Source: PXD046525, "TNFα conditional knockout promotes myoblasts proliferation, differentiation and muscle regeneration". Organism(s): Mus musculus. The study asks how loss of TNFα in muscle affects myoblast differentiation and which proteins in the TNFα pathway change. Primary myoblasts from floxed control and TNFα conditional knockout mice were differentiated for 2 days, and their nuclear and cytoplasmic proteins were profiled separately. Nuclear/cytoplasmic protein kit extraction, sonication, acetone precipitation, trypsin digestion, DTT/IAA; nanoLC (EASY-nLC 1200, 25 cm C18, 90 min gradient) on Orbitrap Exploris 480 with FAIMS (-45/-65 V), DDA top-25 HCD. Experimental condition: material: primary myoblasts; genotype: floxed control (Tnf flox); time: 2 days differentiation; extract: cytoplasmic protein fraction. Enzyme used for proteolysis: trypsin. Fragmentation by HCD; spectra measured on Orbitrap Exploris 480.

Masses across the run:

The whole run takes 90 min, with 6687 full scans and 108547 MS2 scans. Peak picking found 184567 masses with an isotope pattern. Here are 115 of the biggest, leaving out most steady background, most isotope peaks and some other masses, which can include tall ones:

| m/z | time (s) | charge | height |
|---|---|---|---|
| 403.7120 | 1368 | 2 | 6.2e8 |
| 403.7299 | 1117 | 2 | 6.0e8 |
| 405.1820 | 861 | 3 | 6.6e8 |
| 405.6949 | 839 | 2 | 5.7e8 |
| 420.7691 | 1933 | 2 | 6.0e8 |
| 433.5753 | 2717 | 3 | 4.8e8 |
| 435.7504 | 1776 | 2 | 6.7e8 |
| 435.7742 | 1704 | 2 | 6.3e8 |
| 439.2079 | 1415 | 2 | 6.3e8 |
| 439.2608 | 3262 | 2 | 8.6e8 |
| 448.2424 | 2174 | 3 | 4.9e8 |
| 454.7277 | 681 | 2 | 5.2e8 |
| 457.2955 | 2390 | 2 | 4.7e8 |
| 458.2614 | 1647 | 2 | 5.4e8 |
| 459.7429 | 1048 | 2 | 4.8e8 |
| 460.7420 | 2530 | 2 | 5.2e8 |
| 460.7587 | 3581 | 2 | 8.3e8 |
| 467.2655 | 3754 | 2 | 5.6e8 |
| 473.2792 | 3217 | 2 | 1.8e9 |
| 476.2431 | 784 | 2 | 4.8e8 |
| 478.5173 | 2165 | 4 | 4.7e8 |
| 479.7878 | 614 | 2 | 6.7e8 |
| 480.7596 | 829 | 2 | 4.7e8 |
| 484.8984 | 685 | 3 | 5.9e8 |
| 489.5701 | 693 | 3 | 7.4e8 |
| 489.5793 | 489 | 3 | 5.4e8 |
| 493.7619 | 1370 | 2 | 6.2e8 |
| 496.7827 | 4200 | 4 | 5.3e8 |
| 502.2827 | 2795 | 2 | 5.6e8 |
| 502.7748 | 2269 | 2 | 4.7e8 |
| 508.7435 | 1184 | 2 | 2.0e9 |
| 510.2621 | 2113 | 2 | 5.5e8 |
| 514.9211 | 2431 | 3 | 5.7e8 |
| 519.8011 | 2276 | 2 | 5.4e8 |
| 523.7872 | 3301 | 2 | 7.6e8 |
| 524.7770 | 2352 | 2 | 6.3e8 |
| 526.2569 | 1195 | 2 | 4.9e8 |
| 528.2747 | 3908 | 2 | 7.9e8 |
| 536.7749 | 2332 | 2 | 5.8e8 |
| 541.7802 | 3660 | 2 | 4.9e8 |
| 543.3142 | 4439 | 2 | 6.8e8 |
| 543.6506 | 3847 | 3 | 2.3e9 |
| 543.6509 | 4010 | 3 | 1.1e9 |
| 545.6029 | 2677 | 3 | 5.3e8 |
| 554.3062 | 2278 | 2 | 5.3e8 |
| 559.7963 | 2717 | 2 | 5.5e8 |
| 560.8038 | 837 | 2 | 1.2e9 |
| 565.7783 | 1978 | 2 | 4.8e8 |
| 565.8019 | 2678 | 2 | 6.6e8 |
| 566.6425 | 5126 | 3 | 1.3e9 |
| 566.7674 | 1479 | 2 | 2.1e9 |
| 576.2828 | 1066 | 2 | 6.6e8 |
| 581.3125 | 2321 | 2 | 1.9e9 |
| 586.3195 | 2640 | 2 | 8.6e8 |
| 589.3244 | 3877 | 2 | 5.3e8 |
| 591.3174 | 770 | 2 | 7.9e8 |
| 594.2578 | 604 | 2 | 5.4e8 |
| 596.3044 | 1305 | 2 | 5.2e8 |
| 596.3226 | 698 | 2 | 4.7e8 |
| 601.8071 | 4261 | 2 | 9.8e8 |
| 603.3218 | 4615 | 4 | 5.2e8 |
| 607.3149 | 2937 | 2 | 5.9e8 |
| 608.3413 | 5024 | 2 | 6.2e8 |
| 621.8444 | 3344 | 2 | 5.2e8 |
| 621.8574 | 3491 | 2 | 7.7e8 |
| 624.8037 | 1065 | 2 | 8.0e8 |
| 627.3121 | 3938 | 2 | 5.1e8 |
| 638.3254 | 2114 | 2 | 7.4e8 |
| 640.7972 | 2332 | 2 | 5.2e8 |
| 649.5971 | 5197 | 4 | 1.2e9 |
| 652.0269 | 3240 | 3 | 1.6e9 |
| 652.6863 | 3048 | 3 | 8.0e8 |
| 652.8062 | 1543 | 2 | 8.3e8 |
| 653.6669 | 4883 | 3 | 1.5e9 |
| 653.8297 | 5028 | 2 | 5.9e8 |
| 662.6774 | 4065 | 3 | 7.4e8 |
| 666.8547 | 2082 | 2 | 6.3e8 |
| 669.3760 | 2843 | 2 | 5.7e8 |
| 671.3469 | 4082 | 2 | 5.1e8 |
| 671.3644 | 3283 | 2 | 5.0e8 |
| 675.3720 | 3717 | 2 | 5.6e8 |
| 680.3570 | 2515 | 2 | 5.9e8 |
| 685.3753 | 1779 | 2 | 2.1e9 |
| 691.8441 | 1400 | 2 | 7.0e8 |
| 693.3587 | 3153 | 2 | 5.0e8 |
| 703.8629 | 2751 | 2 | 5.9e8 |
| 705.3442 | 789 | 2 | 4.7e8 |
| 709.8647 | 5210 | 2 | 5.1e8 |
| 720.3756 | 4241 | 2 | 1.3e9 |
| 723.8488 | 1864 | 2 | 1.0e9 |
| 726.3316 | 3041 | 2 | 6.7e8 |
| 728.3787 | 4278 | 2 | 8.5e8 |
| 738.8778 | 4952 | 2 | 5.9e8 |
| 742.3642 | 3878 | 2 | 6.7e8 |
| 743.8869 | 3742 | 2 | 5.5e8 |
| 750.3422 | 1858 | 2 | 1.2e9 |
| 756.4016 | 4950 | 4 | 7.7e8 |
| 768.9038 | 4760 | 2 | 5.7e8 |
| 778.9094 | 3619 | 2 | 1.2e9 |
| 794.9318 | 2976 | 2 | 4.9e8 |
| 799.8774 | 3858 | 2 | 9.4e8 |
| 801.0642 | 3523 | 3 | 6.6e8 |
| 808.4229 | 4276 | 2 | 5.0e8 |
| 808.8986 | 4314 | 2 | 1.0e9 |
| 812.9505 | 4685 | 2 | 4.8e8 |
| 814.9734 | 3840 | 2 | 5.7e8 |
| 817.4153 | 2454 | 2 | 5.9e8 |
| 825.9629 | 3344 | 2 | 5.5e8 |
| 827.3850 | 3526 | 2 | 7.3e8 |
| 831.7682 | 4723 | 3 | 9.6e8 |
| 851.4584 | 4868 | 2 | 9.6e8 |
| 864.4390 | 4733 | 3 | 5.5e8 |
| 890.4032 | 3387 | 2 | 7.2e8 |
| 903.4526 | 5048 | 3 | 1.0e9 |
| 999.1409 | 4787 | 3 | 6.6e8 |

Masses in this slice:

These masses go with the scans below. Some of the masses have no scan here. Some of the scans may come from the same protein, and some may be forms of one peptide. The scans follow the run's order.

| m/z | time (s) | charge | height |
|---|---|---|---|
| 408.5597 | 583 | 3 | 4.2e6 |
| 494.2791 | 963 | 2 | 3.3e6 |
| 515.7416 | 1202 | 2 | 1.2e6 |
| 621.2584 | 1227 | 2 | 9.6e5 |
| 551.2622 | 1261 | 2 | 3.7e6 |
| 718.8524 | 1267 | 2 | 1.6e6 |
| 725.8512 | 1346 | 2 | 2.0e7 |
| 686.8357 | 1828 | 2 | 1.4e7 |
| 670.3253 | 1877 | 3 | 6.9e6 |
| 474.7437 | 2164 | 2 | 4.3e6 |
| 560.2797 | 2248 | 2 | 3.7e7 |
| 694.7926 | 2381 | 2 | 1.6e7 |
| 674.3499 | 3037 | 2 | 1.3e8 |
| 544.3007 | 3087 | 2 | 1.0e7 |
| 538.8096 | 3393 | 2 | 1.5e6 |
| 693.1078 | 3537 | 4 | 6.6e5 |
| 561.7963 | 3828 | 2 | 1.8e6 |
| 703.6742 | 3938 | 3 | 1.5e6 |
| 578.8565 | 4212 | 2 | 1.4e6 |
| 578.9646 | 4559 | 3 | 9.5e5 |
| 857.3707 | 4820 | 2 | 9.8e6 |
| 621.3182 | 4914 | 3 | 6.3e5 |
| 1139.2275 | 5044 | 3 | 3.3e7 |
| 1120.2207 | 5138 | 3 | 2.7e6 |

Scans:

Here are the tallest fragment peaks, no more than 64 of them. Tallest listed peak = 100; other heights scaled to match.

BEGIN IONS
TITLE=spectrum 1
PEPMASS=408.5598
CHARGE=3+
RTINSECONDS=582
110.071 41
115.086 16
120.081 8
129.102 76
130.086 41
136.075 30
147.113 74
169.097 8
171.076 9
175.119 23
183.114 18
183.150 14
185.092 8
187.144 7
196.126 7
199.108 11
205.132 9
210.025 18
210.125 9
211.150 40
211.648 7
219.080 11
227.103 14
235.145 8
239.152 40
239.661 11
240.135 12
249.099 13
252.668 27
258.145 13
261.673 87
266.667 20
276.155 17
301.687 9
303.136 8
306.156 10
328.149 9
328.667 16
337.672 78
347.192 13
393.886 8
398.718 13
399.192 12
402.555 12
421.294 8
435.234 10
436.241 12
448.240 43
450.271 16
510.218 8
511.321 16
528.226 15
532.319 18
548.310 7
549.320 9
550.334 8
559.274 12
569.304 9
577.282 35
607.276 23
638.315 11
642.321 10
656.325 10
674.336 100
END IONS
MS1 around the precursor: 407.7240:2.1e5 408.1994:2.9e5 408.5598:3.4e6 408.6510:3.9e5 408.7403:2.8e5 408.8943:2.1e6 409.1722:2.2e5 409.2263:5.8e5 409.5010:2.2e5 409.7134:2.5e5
Best match: unknown

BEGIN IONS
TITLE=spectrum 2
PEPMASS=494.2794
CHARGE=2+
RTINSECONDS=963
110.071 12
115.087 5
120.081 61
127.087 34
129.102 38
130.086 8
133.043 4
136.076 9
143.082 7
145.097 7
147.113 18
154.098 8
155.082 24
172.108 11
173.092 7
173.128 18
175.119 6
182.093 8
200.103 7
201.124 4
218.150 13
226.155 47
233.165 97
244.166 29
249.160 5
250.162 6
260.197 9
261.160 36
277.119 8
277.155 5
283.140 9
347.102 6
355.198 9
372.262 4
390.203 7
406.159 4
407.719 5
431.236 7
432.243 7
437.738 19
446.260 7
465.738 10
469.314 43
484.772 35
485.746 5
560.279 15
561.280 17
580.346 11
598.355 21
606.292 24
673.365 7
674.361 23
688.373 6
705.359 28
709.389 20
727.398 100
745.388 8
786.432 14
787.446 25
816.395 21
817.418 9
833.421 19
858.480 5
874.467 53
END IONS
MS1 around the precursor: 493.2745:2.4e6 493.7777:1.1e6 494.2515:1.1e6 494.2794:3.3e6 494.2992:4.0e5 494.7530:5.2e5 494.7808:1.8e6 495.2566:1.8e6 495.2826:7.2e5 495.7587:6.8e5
Best match: LFEEPKPK - 0.99
Source protein: FERM, ARHGEF and pleckstrin domain-containing protein 1 (Farp1, F8VPU2)
Annotation:
y6: 727.398
a2: 233.165
imm F: 120.081
y7: 874.467
y2-H2O: 226.155
y4: 469.314
y1-H2O: 129.102
b2: 261.160
y2: 244.166
y5: 598.355
y6-H2O: 709.389
y7^2: 437.738
y1: 147.113
y5-H2O: 580.346
y6-H2O^2: 355.198
y1-NH3: 130.086
internal-FE: 277.119
b3: 390.203
internal-FEE: 406.159
y3: 372.262

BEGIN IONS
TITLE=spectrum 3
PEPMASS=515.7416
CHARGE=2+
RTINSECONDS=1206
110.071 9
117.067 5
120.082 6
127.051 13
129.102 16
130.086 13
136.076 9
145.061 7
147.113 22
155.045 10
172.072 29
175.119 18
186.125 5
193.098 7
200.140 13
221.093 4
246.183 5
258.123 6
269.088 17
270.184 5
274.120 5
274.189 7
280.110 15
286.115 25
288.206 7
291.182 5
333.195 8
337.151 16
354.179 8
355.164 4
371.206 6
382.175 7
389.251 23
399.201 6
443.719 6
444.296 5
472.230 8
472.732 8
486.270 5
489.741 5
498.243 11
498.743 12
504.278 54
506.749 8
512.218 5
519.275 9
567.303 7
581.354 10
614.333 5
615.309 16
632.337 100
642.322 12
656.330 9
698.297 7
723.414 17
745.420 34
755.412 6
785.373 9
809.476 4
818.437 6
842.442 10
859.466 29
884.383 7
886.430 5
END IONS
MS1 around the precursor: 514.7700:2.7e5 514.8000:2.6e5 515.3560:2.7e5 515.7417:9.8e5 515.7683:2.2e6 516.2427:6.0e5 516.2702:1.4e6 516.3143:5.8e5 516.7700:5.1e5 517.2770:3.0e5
Best match: SGTEHWWK - 0.99
Source protein: Importin-9 (Ipo9, Q91YE6)
Annotation:
y1: 147.113
y1-H2O: 129.102
y1-NH3: 130.086
b2-H2O: 127.051
imm H: 110.071
y4: 656.330
y3: 519.275
y5: 785.373
p-H2O^2: 506.749
y2: 333.195
y7^2 iso1: 472.732
y7^2: 472.230
b2: 145.061
b7: 884.383
b6: 698.297
y6^2: 443.719
a2: 117.067
b5: 512.218
y6: 886.430

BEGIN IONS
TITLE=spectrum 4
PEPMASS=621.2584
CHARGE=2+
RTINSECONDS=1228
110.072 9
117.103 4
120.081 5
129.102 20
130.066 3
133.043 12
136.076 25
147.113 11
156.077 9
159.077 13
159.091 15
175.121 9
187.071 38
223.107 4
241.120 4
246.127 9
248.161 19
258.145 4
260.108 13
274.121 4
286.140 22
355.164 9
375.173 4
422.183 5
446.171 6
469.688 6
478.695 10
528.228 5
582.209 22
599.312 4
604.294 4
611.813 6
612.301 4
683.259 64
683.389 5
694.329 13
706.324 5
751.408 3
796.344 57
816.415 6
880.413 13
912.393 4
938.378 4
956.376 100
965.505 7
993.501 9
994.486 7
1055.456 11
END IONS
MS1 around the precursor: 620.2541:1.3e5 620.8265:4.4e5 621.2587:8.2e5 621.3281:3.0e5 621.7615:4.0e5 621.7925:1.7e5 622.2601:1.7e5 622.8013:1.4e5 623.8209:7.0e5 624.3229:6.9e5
Best match: DAVC[Carbamidomethyl]LTC[Carbamidomethyl]C[Carbamidomethyl]SR - 0.99
Source protein: SUMO-activating enzyme subunit 1 (Sae1, Q9R1T2)
Annotation:
y7: 956.376
y5: 683.259
y6: 796.344
b2: 187.071
y4: 582.209
b3: 286.140
a2: 159.077
internal-VC[Carbamidomethyl]: 260.108
imm C(cam): 133.043
y8: 1055.456
y7^2: 478.695
y1: 175.121
internal-C[Carbamidomethyl]L-CO: 246.127
b4: 446.171
y7-H2O^2: 469.688
y8^2: 528.228
y3: 422.183
a3: 258.145
internal-C[Carbamidomethyl]L: 274.121

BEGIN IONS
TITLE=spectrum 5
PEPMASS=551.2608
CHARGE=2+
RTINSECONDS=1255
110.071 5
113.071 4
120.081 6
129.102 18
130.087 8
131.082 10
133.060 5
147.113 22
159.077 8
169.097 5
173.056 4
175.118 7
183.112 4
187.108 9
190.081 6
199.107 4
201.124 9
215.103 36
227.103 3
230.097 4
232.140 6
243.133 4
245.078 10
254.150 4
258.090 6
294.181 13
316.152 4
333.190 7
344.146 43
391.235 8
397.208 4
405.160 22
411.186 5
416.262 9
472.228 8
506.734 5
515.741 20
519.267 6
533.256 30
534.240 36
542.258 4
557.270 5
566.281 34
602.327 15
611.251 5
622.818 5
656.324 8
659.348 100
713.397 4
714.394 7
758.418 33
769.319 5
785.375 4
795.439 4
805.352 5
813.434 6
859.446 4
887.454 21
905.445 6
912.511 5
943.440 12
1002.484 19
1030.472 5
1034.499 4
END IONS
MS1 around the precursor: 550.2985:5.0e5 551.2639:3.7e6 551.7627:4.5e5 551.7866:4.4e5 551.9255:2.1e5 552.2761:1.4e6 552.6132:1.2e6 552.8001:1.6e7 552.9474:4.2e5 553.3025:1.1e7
Relative to scan 3, this peptide measures about 71.04 Da heavier. Recurring here: scan 3's y1, y2, y3, y4, y5 and y7^2. Shifted by that mass: scan 3's b6 to 769.319 (b7 here).
Best match: ASGTEHWWK - 0.99
Source protein: Importin-9 (Ipo9, Q91YE6)
Annotation:
y1: 147.113
y8^2: 515.741
y1-H2O: 129.102
y7: 943.440
a2: 131.082
y1-NH3: 130.087
y7^2: 472.228
b2: 159.077
y4: 656.324
y2: 333.190
y3: 519.267
y8-H2O^2: 506.734
y8: 1030.472
b7: 769.319
imm H: 110.071
y5: 785.375
p-H2O^2: 542.258

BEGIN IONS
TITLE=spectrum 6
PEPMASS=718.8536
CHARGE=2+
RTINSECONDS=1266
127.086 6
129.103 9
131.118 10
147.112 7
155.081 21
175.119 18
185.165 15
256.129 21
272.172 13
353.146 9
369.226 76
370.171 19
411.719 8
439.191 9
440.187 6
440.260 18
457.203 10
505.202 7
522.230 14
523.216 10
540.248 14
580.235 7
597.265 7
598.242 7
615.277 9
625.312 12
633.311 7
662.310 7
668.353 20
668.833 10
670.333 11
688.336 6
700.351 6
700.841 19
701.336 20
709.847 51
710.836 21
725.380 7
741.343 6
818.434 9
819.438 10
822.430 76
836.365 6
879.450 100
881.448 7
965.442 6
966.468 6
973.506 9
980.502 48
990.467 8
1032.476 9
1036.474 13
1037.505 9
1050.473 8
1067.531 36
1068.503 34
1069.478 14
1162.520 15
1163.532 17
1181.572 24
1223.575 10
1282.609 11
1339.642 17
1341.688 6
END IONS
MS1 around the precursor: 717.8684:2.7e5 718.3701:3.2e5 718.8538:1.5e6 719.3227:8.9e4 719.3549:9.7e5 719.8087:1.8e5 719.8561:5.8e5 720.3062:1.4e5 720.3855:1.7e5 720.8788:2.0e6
Best match: none found

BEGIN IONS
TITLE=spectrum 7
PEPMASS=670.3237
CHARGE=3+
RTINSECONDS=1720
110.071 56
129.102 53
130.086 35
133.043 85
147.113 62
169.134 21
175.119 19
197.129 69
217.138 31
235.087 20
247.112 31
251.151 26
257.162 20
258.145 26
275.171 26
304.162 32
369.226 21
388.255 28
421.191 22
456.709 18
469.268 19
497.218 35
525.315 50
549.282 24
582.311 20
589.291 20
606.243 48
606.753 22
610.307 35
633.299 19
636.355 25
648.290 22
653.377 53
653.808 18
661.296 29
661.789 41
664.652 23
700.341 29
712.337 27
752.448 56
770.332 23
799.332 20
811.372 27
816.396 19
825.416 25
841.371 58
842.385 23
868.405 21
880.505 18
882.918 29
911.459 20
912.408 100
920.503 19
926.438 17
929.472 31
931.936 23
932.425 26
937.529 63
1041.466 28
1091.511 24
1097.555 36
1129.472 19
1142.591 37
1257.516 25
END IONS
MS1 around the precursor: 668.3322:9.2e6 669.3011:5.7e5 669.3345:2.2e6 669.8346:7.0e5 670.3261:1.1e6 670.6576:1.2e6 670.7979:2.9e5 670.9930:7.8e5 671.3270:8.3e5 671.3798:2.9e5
Best match: LMDHIC[Carbamidomethyl]AAC[Carbamidomethyl]GQVQHLQK - 0.99
Source protein: Conserved oligomeric Golgi complex subunit 5 (Cog5, Q8C0L8)
Annotation:
b8: 912.408
imm C(cam): 133.043
y8: 937.529
y1: 147.113
b7: 841.371
y6: 752.448
imm H: 110.071
y1-H2O: 129.102
y5: 653.377
y4: 525.315
y9: 1097.555
b4: 497.218
b5: 610.307
y1-NH3: 130.086
a2: 217.138
y12^2: 700.341
y15^2: 882.918
y3: 388.255
y2-NH3: 258.145
internal-HI: 251.151
y2: 275.171
b11: 1257.516
y14^2: 825.416
y5-NH3: 636.355
y9^2: 549.282
b16^2: 931.936
p-NH3^3: 664.652
b6: 770.332
b7^2: 421.191
y2-H2O: 257.162
a5: 582.311
y8-NH3: 920.503
b10: 1129.472
y8^2: 469.268
y7: 880.505
b8^2: 456.709
Probably co-isolated: VSLDDVNDNPPR, charge 2, m/z 670.83; its peaks: y1 175.119, y3 369.226, y6 712.337, y8 926.438, y9 1041.466

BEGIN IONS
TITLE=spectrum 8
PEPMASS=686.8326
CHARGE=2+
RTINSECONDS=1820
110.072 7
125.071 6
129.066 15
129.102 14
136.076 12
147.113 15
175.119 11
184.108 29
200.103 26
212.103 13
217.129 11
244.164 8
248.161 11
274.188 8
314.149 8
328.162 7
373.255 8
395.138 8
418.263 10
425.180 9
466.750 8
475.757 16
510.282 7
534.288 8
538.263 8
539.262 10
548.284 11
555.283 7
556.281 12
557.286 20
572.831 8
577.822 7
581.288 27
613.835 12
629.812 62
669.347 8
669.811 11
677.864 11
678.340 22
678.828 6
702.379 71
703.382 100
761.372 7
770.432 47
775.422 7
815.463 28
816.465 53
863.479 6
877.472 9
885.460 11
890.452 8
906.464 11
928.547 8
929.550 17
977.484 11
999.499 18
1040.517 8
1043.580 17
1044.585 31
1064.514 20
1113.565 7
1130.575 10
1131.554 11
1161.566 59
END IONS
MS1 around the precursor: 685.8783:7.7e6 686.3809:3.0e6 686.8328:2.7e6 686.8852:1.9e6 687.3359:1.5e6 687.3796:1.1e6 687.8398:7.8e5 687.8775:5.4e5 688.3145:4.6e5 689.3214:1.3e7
Best match: NPPSSDELDGITK - 0.99
Source protein: Conserved oligomeric Golgi complex subunit 5 (Cog5, Q8C0L8)
Annotation:
y12^2: 629.812
y11: 1161.566
a2: 184.108
y11^2: 581.288
y10: 1064.514
y1: 147.113
y1-H2O: 129.102
b2: 212.103
y2: 248.161
y9: 977.484
y4: 418.263
y8: 890.452
y7: 775.422
Probably co-isolated: GAAQNIIPASTGAAK, charge 2, m/z 685.38; its peaks: b2 129.066, b3 200.103, b4 328.162, y6 534.288, y8 702.379, y9 815.463, y10 928.547

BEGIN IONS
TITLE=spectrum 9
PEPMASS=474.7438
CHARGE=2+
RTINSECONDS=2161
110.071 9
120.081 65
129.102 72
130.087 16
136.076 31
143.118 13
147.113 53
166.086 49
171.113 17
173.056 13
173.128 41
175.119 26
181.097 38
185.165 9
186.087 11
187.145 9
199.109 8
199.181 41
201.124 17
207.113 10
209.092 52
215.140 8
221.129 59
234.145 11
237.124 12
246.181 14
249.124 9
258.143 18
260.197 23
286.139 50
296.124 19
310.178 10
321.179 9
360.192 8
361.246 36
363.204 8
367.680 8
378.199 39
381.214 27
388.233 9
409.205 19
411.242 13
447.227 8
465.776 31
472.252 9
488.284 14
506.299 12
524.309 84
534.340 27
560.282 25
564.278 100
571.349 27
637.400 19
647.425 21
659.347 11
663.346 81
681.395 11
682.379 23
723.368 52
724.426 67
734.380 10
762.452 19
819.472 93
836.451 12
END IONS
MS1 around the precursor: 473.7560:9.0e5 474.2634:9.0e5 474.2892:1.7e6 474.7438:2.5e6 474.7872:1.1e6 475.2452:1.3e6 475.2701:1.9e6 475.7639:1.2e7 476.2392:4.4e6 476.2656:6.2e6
Best match: DGLVWGSSK - 0.99
Source protein: Elongation factor 1-beta (Eef1b, O70251)
Annotation:
y5: 564.278
y6: 663.346
y1-H2O: 129.102
y1: 147.113
b3: 286.139
y4: 378.199
a3: 258.143
y1-NH3: 130.087
b2: 173.056
y2: 234.145
y3: 321.179
y4-H2O: 360.192

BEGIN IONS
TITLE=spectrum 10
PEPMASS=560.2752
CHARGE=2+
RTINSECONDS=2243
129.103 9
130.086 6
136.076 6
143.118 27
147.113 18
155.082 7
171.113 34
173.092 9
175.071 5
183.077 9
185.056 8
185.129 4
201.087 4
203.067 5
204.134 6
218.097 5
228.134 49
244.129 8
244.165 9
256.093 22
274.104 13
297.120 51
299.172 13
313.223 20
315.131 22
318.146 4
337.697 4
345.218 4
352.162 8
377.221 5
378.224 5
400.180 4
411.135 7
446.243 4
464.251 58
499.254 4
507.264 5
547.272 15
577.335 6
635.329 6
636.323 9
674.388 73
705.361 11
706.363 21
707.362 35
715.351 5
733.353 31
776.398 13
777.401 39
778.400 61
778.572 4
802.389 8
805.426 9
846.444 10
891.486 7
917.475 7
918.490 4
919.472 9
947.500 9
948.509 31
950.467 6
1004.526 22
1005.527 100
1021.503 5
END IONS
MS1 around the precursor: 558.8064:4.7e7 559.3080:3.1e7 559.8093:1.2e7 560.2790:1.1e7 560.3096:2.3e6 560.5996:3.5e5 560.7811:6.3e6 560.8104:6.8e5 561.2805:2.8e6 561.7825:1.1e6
Best match: no confident match
Several fragments fit a peptide of similar m/z: EANMPLPGYK, charge 2, m/z 560.28; its peaks: y1 147.113, b2 201.087, b3 315.131, y4 464.251, y5 577.335, y6 674.388, y7 805.426, y8 919.472

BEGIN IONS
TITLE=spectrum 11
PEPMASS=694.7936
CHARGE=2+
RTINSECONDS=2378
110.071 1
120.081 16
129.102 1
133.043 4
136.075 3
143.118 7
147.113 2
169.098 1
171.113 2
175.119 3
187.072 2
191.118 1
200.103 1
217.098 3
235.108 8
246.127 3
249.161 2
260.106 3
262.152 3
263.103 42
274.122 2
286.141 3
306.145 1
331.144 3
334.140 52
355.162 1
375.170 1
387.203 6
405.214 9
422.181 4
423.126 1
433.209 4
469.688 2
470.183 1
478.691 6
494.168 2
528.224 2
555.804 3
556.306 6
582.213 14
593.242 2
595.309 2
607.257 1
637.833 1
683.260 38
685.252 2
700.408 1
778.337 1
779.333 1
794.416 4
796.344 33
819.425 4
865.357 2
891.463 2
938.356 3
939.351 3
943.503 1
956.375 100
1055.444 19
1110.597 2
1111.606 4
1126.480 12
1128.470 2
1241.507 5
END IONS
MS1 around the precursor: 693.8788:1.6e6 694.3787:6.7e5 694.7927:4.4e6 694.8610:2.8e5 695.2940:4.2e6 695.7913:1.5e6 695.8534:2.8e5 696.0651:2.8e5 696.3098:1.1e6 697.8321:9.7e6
Against scan 4, this peptide measures about 147.07 Da heavier. Shared peaks include scan 4's y3, y4, y5, y6, y7, y7^2, y8 and y8^2. Shifted by that mass: that scan's b2 to 334.140 (b3 here), b3 to 433.209 (b4 here), b4 to 593.242 (b5 here).
Best match: FDAVC[Carbamidomethyl]LTC[Carbamidomethyl]C[Carbamidomethyl]SR - 0.99
Source protein: SUMO-activating enzyme subunit 1 (Sae1, Q9R1T2)
Annotation:
y7: 956.375
b3: 334.140
b2: 263.103
y5: 683.260
y6: 796.344
y8: 1055.444
imm F: 120.081
y4: 582.213
y9: 1126.480
a4: 405.214
a2: 235.108
internal-AV-CO: 143.118
y7^2: 478.691
y10: 1241.507
b4: 433.209
imm C(cam): 133.043
y3: 422.181
y1: 175.119
internal-C[Carbamidomethyl]L-CO: 246.127
y7-NH3: 939.351
internal-VC[Carbamidomethyl]: 260.106
internal-DAV: 286.141
y7-H2O: 938.356
internal-AVC[Carbamidomethyl]: 331.144
y2: 262.152
internal-AV: 171.113
y7-H2O^2: 469.688
internal-C[Carbamidomethyl]L: 274.122
b5: 593.242
internal-DA: 187.072
y8^2: 528.224
y7-NH3^2: 470.183
internal-C[Carbamidomethyl]LT: 375.170
a3: 306.145
y6-H2O: 778.337

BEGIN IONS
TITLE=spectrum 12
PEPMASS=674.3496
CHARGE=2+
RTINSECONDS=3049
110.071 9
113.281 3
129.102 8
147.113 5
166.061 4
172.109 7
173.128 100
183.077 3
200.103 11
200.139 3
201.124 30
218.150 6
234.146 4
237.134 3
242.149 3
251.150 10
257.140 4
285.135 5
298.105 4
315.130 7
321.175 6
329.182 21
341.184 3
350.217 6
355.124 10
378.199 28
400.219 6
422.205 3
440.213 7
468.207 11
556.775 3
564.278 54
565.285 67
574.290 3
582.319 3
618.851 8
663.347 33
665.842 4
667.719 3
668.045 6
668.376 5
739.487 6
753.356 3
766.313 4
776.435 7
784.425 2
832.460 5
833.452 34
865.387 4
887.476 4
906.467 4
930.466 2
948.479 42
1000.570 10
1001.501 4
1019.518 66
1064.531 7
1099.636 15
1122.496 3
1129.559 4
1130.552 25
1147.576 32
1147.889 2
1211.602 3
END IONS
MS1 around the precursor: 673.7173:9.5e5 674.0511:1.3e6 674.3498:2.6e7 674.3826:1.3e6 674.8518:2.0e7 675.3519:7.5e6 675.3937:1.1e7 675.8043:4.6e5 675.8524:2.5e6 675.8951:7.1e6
Compared with scan 9, the neutral mass is about 399.21 Da heavier. The peaks in common include that scan's y1, y2, y3, y4, y5 and y6.
Best match: SIQADGLVWGSSK - 0.99
Source protein: Elongation factor 1-beta (Eef1b, O70251)
Annotation:
a2: 173.128
y11-H2O^2: 565.285
y10: 1019.518
y5: 564.278
y9: 948.479
y8: 833.452
y6: 663.347
y11: 1147.576
b2: 201.124
y4: 378.199
y11-NH3: 1130.552
b3: 329.182
internal-QA: 200.103
y1-H2O: 129.102
internal-QAD: 315.130
y7: 776.435
internal-QA-CO: 172.109
b4: 400.219
y3: 321.175
y1: 147.113
y10-H2O: 1001.501
y11-H2O: 1129.559
p-NH3^2: 665.842
y2: 234.146
y11^2: 574.290
internal-IQ: 242.149
y9-H2O: 930.466
b8: 784.425

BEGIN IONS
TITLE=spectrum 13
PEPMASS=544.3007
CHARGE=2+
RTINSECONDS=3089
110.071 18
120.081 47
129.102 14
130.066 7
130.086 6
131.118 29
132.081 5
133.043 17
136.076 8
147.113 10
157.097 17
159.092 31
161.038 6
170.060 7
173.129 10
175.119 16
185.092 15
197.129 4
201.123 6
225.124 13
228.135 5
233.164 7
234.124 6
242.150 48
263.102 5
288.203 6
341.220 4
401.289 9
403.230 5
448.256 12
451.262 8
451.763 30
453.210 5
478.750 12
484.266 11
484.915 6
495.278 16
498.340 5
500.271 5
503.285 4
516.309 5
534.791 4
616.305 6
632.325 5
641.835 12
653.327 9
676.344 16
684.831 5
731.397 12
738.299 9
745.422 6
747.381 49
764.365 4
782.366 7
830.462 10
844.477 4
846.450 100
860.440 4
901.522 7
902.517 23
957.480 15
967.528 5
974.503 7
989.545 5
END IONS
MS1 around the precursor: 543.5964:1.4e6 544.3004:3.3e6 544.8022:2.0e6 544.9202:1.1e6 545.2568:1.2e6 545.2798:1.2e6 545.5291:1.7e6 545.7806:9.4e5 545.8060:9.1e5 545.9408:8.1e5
Best match: LQVAC[Carbamidomethyl]DLLR - 0.99
Source protein: Conserved oligomeric Golgi complex subunit 5 (Cog5, Q8C0L8)
Annotation:
y7: 846.450
y6: 747.381
b2: 242.150
imm C(cam): 133.043
y1: 175.119
y5: 676.344
y8-NH3: 957.480
b2-NH3: 225.124
y8-H2O^2: 478.750
y3: 401.289
y8: 974.503
y2: 288.203
y4: 516.309
b3: 341.220

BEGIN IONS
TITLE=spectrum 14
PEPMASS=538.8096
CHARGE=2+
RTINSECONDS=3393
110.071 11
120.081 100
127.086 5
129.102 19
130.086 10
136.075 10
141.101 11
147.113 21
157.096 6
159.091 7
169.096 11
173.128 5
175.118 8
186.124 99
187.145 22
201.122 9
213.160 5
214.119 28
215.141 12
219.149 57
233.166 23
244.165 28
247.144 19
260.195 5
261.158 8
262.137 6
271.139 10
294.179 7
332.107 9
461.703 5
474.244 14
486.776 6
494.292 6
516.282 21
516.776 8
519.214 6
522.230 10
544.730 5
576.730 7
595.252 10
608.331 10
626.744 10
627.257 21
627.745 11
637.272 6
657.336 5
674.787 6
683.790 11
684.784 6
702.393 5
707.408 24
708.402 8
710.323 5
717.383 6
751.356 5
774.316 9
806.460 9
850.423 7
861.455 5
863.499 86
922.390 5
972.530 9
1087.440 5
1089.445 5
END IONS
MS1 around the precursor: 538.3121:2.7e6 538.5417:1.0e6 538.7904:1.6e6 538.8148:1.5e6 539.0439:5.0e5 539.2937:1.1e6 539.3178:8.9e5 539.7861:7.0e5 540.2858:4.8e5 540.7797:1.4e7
Best match: NVGVVNSLFK - 0.99
Source protein: Conserved oligomeric Golgi complex subunit 5 (Cog5, Q8C0L8)
Annotation:
imm F: 120.081
a2: 186.124
y8: 863.499
b2: 214.119
y6: 707.408
internal-LF-CO: 233.166
y1: 147.113
y1-H2O: 129.102
y1-NH3: 130.086
b3: 271.139
y5: 608.331
internal-SL: 201.122
internal-LF: 261.158
y2: 294.179
internal-VG: 157.096
y4: 494.292
internal-SL-CO: 173.128

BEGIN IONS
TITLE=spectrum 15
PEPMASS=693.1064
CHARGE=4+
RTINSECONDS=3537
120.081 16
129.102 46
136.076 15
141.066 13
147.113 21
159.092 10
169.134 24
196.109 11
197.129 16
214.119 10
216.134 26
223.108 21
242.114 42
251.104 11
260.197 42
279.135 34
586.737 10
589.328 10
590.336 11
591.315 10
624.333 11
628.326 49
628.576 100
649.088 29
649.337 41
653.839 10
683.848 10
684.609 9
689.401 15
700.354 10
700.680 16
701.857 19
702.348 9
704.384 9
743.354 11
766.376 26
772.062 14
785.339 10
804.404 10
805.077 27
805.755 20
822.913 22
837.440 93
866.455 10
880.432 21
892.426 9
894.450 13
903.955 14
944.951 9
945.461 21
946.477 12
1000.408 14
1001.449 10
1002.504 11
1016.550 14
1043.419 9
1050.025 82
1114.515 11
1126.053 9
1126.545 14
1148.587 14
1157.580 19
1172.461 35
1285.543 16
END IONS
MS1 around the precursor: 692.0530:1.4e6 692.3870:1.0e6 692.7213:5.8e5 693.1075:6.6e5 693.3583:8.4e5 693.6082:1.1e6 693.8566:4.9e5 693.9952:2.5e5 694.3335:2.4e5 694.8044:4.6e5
Best match: GTTPVSKPLEDIEARPDMQLESDLK - 0.99
Source protein: Supervillin (Svil, Q8K4L3)
Annotation:
y22^4 iso1: 628.576
y22^3: 837.440
y18^2: 1050.025
y22^4: 628.326
y1-H2O: 129.102
b3-H2O: 242.114
y2: 260.197
y21^3: 805.077
y13^2: 766.376
y14^2: 822.913
y8-H2O: 945.461
y1: 147.113
y15^2: 880.432
y20^2: 1157.580
y12^2: 701.857
y20^3: 772.062
y20-H2O^2: 1148.587
b17^2: 903.955
b2-H2O: 141.066
y18^3: 700.354
y6: 704.384
y16^2: 944.951

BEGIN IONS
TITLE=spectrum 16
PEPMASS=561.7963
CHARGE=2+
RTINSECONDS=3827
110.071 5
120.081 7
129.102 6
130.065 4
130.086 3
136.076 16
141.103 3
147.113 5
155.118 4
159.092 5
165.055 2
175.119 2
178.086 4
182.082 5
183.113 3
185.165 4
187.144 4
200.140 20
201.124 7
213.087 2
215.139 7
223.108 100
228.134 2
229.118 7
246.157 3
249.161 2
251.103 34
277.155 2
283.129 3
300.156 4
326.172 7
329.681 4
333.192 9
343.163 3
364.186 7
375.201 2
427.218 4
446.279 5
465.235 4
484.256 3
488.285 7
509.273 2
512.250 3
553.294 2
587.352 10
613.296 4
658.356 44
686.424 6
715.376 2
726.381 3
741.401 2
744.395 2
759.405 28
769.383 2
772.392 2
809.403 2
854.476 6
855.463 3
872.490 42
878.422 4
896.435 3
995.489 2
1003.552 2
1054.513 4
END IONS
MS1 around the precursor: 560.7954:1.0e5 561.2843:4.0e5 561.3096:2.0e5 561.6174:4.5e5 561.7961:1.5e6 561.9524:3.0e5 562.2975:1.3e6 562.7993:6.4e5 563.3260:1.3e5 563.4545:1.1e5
Best match: SYLTPDLWK - 0.99
Source protein: Small ribosomal subunit protein uS5 (Rps2, P25444)
Annotation:
a2: 223.108
y5: 658.356
y7: 872.490
b2: 251.103
y6: 759.405
imm Y: 136.076
y2: 333.192
internal-DL-CO: 201.124
b3: 364.186
internal-PDL: 326.172
internal-DL: 229.118
internal-LT: 215.139
y7-H2O: 854.476
y1-H2O: 129.102
y3: 446.279
y1: 147.113
imm W: 159.092
internal-LT-CO: 187.144
b4: 465.235
y5^2: 329.681
internal-LTPD: 427.218
y1-NH3: 130.086
internal-PDLW: 512.250
y7-NH3: 855.463
internal-PD: 213.087
internal-YL-CO: 249.161
internal-YL: 277.155
b7-H2O: 772.392
y6-H2O: 741.401
y8-H2O^2: 509.273

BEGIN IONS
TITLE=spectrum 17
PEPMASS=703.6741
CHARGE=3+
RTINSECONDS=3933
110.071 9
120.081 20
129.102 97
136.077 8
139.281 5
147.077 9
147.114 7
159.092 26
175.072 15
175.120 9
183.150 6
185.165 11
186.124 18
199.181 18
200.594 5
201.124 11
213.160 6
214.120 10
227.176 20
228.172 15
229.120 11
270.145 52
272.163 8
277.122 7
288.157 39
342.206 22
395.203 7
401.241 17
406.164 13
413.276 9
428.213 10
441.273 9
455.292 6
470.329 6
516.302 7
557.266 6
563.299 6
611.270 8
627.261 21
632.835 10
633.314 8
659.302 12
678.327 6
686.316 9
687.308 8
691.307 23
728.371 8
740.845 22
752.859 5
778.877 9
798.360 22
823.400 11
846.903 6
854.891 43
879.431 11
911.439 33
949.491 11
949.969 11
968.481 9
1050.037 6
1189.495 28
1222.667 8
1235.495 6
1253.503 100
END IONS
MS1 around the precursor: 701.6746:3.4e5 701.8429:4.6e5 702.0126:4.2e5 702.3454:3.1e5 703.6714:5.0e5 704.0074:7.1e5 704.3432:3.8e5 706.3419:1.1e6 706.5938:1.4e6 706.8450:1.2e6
Best match: SSILLDVKPWDDETDM[Oxidation]TK - 0.99
Source protein: Elongation factor 1-beta (Eef1b, O70251)
Annotation:
y10: 1253.503
y1-H2O: 129.102
b3-H2O: 270.145
y14^2: 854.891
b3: 288.157
y15^2: 911.439
imm W: 159.092
y11^2: 691.307
y13^2: 798.360
y12^2: 740.845
internal-LLD: 342.206
y10^2: 627.261
internal-IL: 227.176
internal-IL-CO: 199.181
b4: 401.241
b2: 175.072
internal-VK: 228.172
y11-CH4SO^2: 659.302
internal-SI: 201.124
internal-LD: 229.120
a2: 147.077
internal-LLDV: 441.273
y5: 611.270
y1: 147.114
y3: 395.203
y10-H2O: 1235.495
internal-ILLD: 455.292

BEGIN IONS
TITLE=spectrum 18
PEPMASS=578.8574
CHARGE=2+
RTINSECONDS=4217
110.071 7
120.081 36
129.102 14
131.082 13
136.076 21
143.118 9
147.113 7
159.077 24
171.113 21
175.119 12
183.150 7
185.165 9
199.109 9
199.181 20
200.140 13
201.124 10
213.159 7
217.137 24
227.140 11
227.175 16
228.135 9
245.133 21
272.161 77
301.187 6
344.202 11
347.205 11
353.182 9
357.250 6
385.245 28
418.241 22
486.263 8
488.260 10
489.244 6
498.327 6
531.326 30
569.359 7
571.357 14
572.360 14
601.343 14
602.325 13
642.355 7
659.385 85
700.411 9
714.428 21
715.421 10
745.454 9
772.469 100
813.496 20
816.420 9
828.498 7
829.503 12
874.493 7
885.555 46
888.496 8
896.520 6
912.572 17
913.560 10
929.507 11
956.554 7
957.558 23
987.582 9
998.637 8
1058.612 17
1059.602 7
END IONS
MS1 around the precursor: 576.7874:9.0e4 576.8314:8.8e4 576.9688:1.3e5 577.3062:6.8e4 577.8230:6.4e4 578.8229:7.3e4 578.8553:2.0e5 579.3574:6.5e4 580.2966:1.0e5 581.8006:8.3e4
Best match: SALLIQLATAR - 0.99
Source protein: tRNA-splicing endonuclease subunit Sen34 (Tsen34, Q8BMZ5)
Annotation:
y7: 772.469
y6: 659.385
b3: 272.161
y8: 885.555
y5: 531.326
b4: 385.245
b2: 159.077
y4: 418.241
internal-LL-CO: 199.181
internal-LL: 227.175
a2: 131.082
y1: 175.119
y3: 347.205
y9: 998.637
y6-NH3: 642.355
a4: 357.250
b5: 498.327

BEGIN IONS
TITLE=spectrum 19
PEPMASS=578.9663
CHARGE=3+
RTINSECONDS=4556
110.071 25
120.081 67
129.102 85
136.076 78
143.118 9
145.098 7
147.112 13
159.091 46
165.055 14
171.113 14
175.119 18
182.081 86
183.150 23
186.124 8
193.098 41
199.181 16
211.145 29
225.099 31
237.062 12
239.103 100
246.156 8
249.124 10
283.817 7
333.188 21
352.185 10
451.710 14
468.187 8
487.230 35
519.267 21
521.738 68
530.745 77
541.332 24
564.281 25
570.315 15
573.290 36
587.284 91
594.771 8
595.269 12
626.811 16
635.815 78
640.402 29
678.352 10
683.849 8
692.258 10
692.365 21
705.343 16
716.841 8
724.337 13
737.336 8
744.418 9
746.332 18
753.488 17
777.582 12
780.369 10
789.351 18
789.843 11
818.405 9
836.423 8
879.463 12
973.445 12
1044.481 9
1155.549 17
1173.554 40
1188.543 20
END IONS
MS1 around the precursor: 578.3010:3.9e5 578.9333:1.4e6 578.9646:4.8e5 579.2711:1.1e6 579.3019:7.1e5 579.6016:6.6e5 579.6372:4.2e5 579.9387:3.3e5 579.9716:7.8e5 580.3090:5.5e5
Best match: SHQDSHPLASLPLLGY - 0.99
Source protein: FERM, ARHGEF and pleckstrin domain-containing protein 1 (Farp1, F8VPU2)
Annotation:
y2: 239.103
b11^2: 587.284
y1: 182.081
b12^2: 635.815
imm Y: 136.076
b10^2: 530.745
b10-H2O^2: 521.738
b11: 1173.554
p-NH3^3: 573.290
b9^2: 487.230
b2: 225.099
internal-PL: 211.145
imm H: 110.071
internal-PL-CO: 183.150
b13^2: 692.365
b11-H2O: 1155.549
b12-H2O^2: 626.811
b8^2: 451.710
internal-LG: 171.113
b9: 973.445
y3: 352.185
y7-H2O: 744.418
internal-LG-CO: 143.118
b4: 468.187
b13-NH3^2: 683.849

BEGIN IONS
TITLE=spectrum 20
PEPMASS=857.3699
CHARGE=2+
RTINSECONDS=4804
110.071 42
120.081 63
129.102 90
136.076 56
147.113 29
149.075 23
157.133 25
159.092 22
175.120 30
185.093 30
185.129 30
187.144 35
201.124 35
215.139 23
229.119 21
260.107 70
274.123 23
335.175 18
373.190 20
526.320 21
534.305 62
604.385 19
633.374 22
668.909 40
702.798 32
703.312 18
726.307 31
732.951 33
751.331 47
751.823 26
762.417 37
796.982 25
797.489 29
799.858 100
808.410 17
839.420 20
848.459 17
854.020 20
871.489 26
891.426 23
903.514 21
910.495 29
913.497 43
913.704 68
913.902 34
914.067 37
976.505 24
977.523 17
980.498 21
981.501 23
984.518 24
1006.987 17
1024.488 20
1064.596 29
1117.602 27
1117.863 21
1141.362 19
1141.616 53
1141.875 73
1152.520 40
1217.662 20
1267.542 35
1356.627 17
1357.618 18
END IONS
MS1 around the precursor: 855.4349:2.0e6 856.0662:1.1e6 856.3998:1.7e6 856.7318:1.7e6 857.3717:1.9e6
Best match: DPPHN[Deamidated]NFFFFDGMK - 0.95
Source protein: SUMO-activating enzyme subunit 1 (Sae1, Q9R1T2)
Annotation:
y13^2: 799.858
y1-H2O: 129.102
imm F: 120.081
y12^2: 751.331
imm H: 110.071
y9: 1152.520
y10: 1267.542
y11^2: 702.798
a2: 185.093
y1: 147.113
y3: 335.175

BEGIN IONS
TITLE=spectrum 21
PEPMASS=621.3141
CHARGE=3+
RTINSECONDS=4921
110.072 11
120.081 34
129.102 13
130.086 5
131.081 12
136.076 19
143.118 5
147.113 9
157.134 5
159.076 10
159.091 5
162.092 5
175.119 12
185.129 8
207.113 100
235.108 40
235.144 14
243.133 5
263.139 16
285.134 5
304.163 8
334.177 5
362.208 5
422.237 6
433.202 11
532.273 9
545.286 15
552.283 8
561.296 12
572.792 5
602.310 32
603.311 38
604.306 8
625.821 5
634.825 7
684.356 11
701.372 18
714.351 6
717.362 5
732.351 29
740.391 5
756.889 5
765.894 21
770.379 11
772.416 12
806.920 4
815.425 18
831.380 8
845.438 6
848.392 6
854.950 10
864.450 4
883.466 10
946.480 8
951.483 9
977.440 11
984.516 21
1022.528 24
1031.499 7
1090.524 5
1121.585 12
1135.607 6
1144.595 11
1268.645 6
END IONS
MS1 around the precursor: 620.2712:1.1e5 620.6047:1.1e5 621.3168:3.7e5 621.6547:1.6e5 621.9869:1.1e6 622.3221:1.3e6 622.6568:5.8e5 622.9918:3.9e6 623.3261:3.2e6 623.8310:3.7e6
Best match: LAADFAQMELAVGPLC[Carbamidomethyl]R - 0.99
Source protein: Conserved oligomeric Golgi complex subunit 5 (Cog5, Q8C0L8)
Annotation:
imm F: 120.081
y5: 602.310
y6: 701.372
y4: 545.286
y1: 175.119
y7: 772.416
y6-NH3: 684.356
b9: 977.440
b2: 185.129
b8-NH3: 831.380
b8: 848.392
a2: 157.134
b10: 1090.524
b7: 717.362

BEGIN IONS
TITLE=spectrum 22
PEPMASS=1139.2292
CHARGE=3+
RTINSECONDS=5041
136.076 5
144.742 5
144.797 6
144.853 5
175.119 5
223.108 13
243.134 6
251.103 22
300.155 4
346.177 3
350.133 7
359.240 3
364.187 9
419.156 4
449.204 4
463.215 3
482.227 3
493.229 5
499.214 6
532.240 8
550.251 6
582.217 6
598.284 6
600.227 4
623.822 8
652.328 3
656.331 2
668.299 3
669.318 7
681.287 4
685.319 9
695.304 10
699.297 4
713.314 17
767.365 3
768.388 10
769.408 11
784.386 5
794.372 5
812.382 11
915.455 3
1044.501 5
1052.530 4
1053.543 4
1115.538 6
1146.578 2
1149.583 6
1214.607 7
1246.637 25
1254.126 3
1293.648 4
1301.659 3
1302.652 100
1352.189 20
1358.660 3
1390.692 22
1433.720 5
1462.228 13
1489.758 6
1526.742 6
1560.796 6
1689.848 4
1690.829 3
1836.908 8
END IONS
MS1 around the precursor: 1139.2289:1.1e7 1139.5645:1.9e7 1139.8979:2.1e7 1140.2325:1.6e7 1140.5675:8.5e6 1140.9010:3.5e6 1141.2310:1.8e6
Best match: SYIEGYVPSQADVAVFEAVSGPPPADLC[Carbamidomethyl]HALR - 0.99
Source protein: Elongation factor 1-beta (Eef1b, O70251)
Annotation:
y25^2: 1302.652
y11: 1246.637
y13: 1390.692
b2: 251.103
y26^2: 1352.189
b6: 713.314
a2: 223.108
y28^2: 1462.228
b7: 812.382
y6: 769.408
b6-H2O: 695.304
b3: 364.187
a6: 685.319
b5-H2O: 532.240
y11^2: 623.822
y17: 1836.908
internal-EGY: 350.133
y10: 1149.583
y14: 1489.758
internal-IE: 243.134
y29^2: 1526.742
y15: 1560.796
internal-PSQADV: 598.284
b5: 550.251
internal-PSQAD: 499.214
y1: 175.119
b4: 493.229
b7-H2O: 794.372
imm Y: 136.076
a7: 784.386
y27^2: 1433.720
y20^2: 1053.543
internal-IEG: 300.155
y25-H2O^2: 1293.648
internal-EGYV: 449.204
y16: 1689.848
y9: 1052.530
y24^2: 1254.126
y3: 359.240
b3-H2O: 346.177
y12^2: 652.328
y22^2: 1146.578
y5: 656.331

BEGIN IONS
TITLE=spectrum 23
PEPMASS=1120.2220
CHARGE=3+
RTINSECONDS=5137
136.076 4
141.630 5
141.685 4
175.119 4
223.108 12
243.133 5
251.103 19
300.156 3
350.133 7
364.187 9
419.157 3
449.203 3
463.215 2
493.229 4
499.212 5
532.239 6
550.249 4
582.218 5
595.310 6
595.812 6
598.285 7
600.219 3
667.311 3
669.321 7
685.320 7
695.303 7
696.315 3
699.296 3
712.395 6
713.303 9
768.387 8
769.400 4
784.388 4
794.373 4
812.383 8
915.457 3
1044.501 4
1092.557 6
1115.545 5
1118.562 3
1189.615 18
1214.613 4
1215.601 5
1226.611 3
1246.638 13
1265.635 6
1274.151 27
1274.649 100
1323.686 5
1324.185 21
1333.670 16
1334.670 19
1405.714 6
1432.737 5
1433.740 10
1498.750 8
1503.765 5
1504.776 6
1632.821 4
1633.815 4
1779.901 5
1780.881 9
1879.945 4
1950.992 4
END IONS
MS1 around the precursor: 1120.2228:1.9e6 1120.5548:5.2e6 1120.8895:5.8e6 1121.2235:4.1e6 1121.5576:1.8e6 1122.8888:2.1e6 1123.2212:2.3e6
Compared with scan 22, the neutral mass is about 57.02 Da lighter. Shared peaks include that scan's b2, b3, b4, b5, b6, b7 and y1. Moved by the same mass, divided by the ion's charge: scan 22's y6 to 712.395, y10 to 1092.557, y11 to 1189.615, y11^2 to 595.310, y13 to 1333.670.
Best match: SYIEGYVPSQADVAVFEAVSGPPPADLCHALR - 0.99
Source protein: Elongation factor 1-beta (Eef1b, O70251)
Annotation:
y25^2: 1274.151
y13 iso1: 1334.670
b2: 251.103
y11: 1189.615
y13: 1333.670
y12: 1246.638
a2: 223.108
b6: 713.303
b3: 364.187
b7: 812.383
b6-H2O: 695.303
a6: 685.320
internal-PSQADV: 598.285
internal-EGY: 350.133
b5-H2O: 532.239
y11^2 iso1: 595.812
y11^2: 595.310
y10: 1092.557
y25-NH3^2: 1265.635
y6: 712.395
y15 iso1: 1504.776
internal-IE: 243.133
y14: 1432.737
y17: 1779.901
internal-PSQAD: 499.212
y26^2: 1323.686
y15: 1503.765
b4: 493.229
b5: 550.249
y1: 175.119
imm Y: 136.076
a7: 784.388
y16 iso1: 1633.815
b7-H2O: 794.373
y16: 1632.821
y5^2: 300.156
internal-EGYV: 449.203

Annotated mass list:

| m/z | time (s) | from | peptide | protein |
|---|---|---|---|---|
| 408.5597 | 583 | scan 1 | unknown | - |
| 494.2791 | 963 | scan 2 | LFEEPKPK | Farp1 |
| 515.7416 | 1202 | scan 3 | SGTEHWWK | Ipo9 |
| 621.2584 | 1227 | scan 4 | DAVC[Carbamidomethyl]LTC[Carbamidomethyl]C[Carbamidomethyl]SR | Sae1 |
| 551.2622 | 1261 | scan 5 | ASGTEHWWK | Ipo9 |
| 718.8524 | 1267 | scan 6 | unknown | - |
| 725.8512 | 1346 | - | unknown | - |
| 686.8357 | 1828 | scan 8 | NPPSSDELDGITK | Cog5 |
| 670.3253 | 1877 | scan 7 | LMDHIC[Carbamidomethyl]AAC[Carbamidomethyl]GQVQHLQK | Cog5 |
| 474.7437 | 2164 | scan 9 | DGLVWGSSK | Eef1b |
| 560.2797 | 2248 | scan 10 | unknown | - |
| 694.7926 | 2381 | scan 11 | FDAVC[Carbamidomethyl]LTC[Carbamidomethyl]C[Carbamidomethyl]SR | Sae1 |
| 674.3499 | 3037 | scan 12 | SIQADGLVWGSSK | Eef1b |
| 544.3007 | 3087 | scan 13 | LQVAC[Carbamidomethyl]DLLR | Cog5 |
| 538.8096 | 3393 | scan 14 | NVGVVNSLFK | Cog5 |
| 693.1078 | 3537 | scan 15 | GTTPVSKPLEDIEARPDMQLESDLK | Svil |
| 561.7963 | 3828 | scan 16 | SYLTPDLWK | Rps2 |
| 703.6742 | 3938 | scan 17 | SSILLDVKPWDDETDM[Oxidation]TK | Eef1b |
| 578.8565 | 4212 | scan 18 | SALLIQLATAR | Tsen34 |
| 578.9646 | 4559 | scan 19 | SHQDSHPLASLPLLGY | Farp1 |
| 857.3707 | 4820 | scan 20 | DPPHN[Deamidated]NFFFFDGMK | Sae1 |
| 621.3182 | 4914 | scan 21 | LAADFAQMELAVGPLC[Carbamidomethyl]R | Cog5 |
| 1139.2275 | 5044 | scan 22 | SYIEGYVPSQADVAVFEAVSGPPPADLC[Carbamidomethyl]HALR | Eef1b |
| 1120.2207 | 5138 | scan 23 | SYIEGYVPSQADVAVFEAVSGPPPADLCHALR | Eef1b |

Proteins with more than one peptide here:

- Scans 2 and 19: 2 peptides of FERM, ARHGEF and pleckstrin domain-containing protein 1 (Farp1, F8VPU2). These scans cover residues 318-325 and 969-984 of its 1048 residues.
- Scans 3 and 5: 2 peptides of Importin-9 (Ipo9, Q91YE6). These scans cover residues 437-445 of its 1041 residues.
- Scans 4, 11 and 20: 3 peptides of SUMO-activating enzyme subunit 1 (Sae1, Q9R1T2). These scans cover residues 130-140 and 326-339 of its 350 residues.
- Scans 7, 8, 13, 14 and 21: 5 peptides of Conserved oligomeric Golgi complex subunit 5 (Cog5, Q8C0L8). These scans cover residues 138-146, 306-322, 476-488, 546-555 and 691-707 of its 829 residues.
- Scans 9, 12, 17, 22 and 23: 4 peptides of Elongation factor 1-beta (Eef1b, O70251). These scans cover residues 23-54, 140-157 and 164-176 of its 225 residues.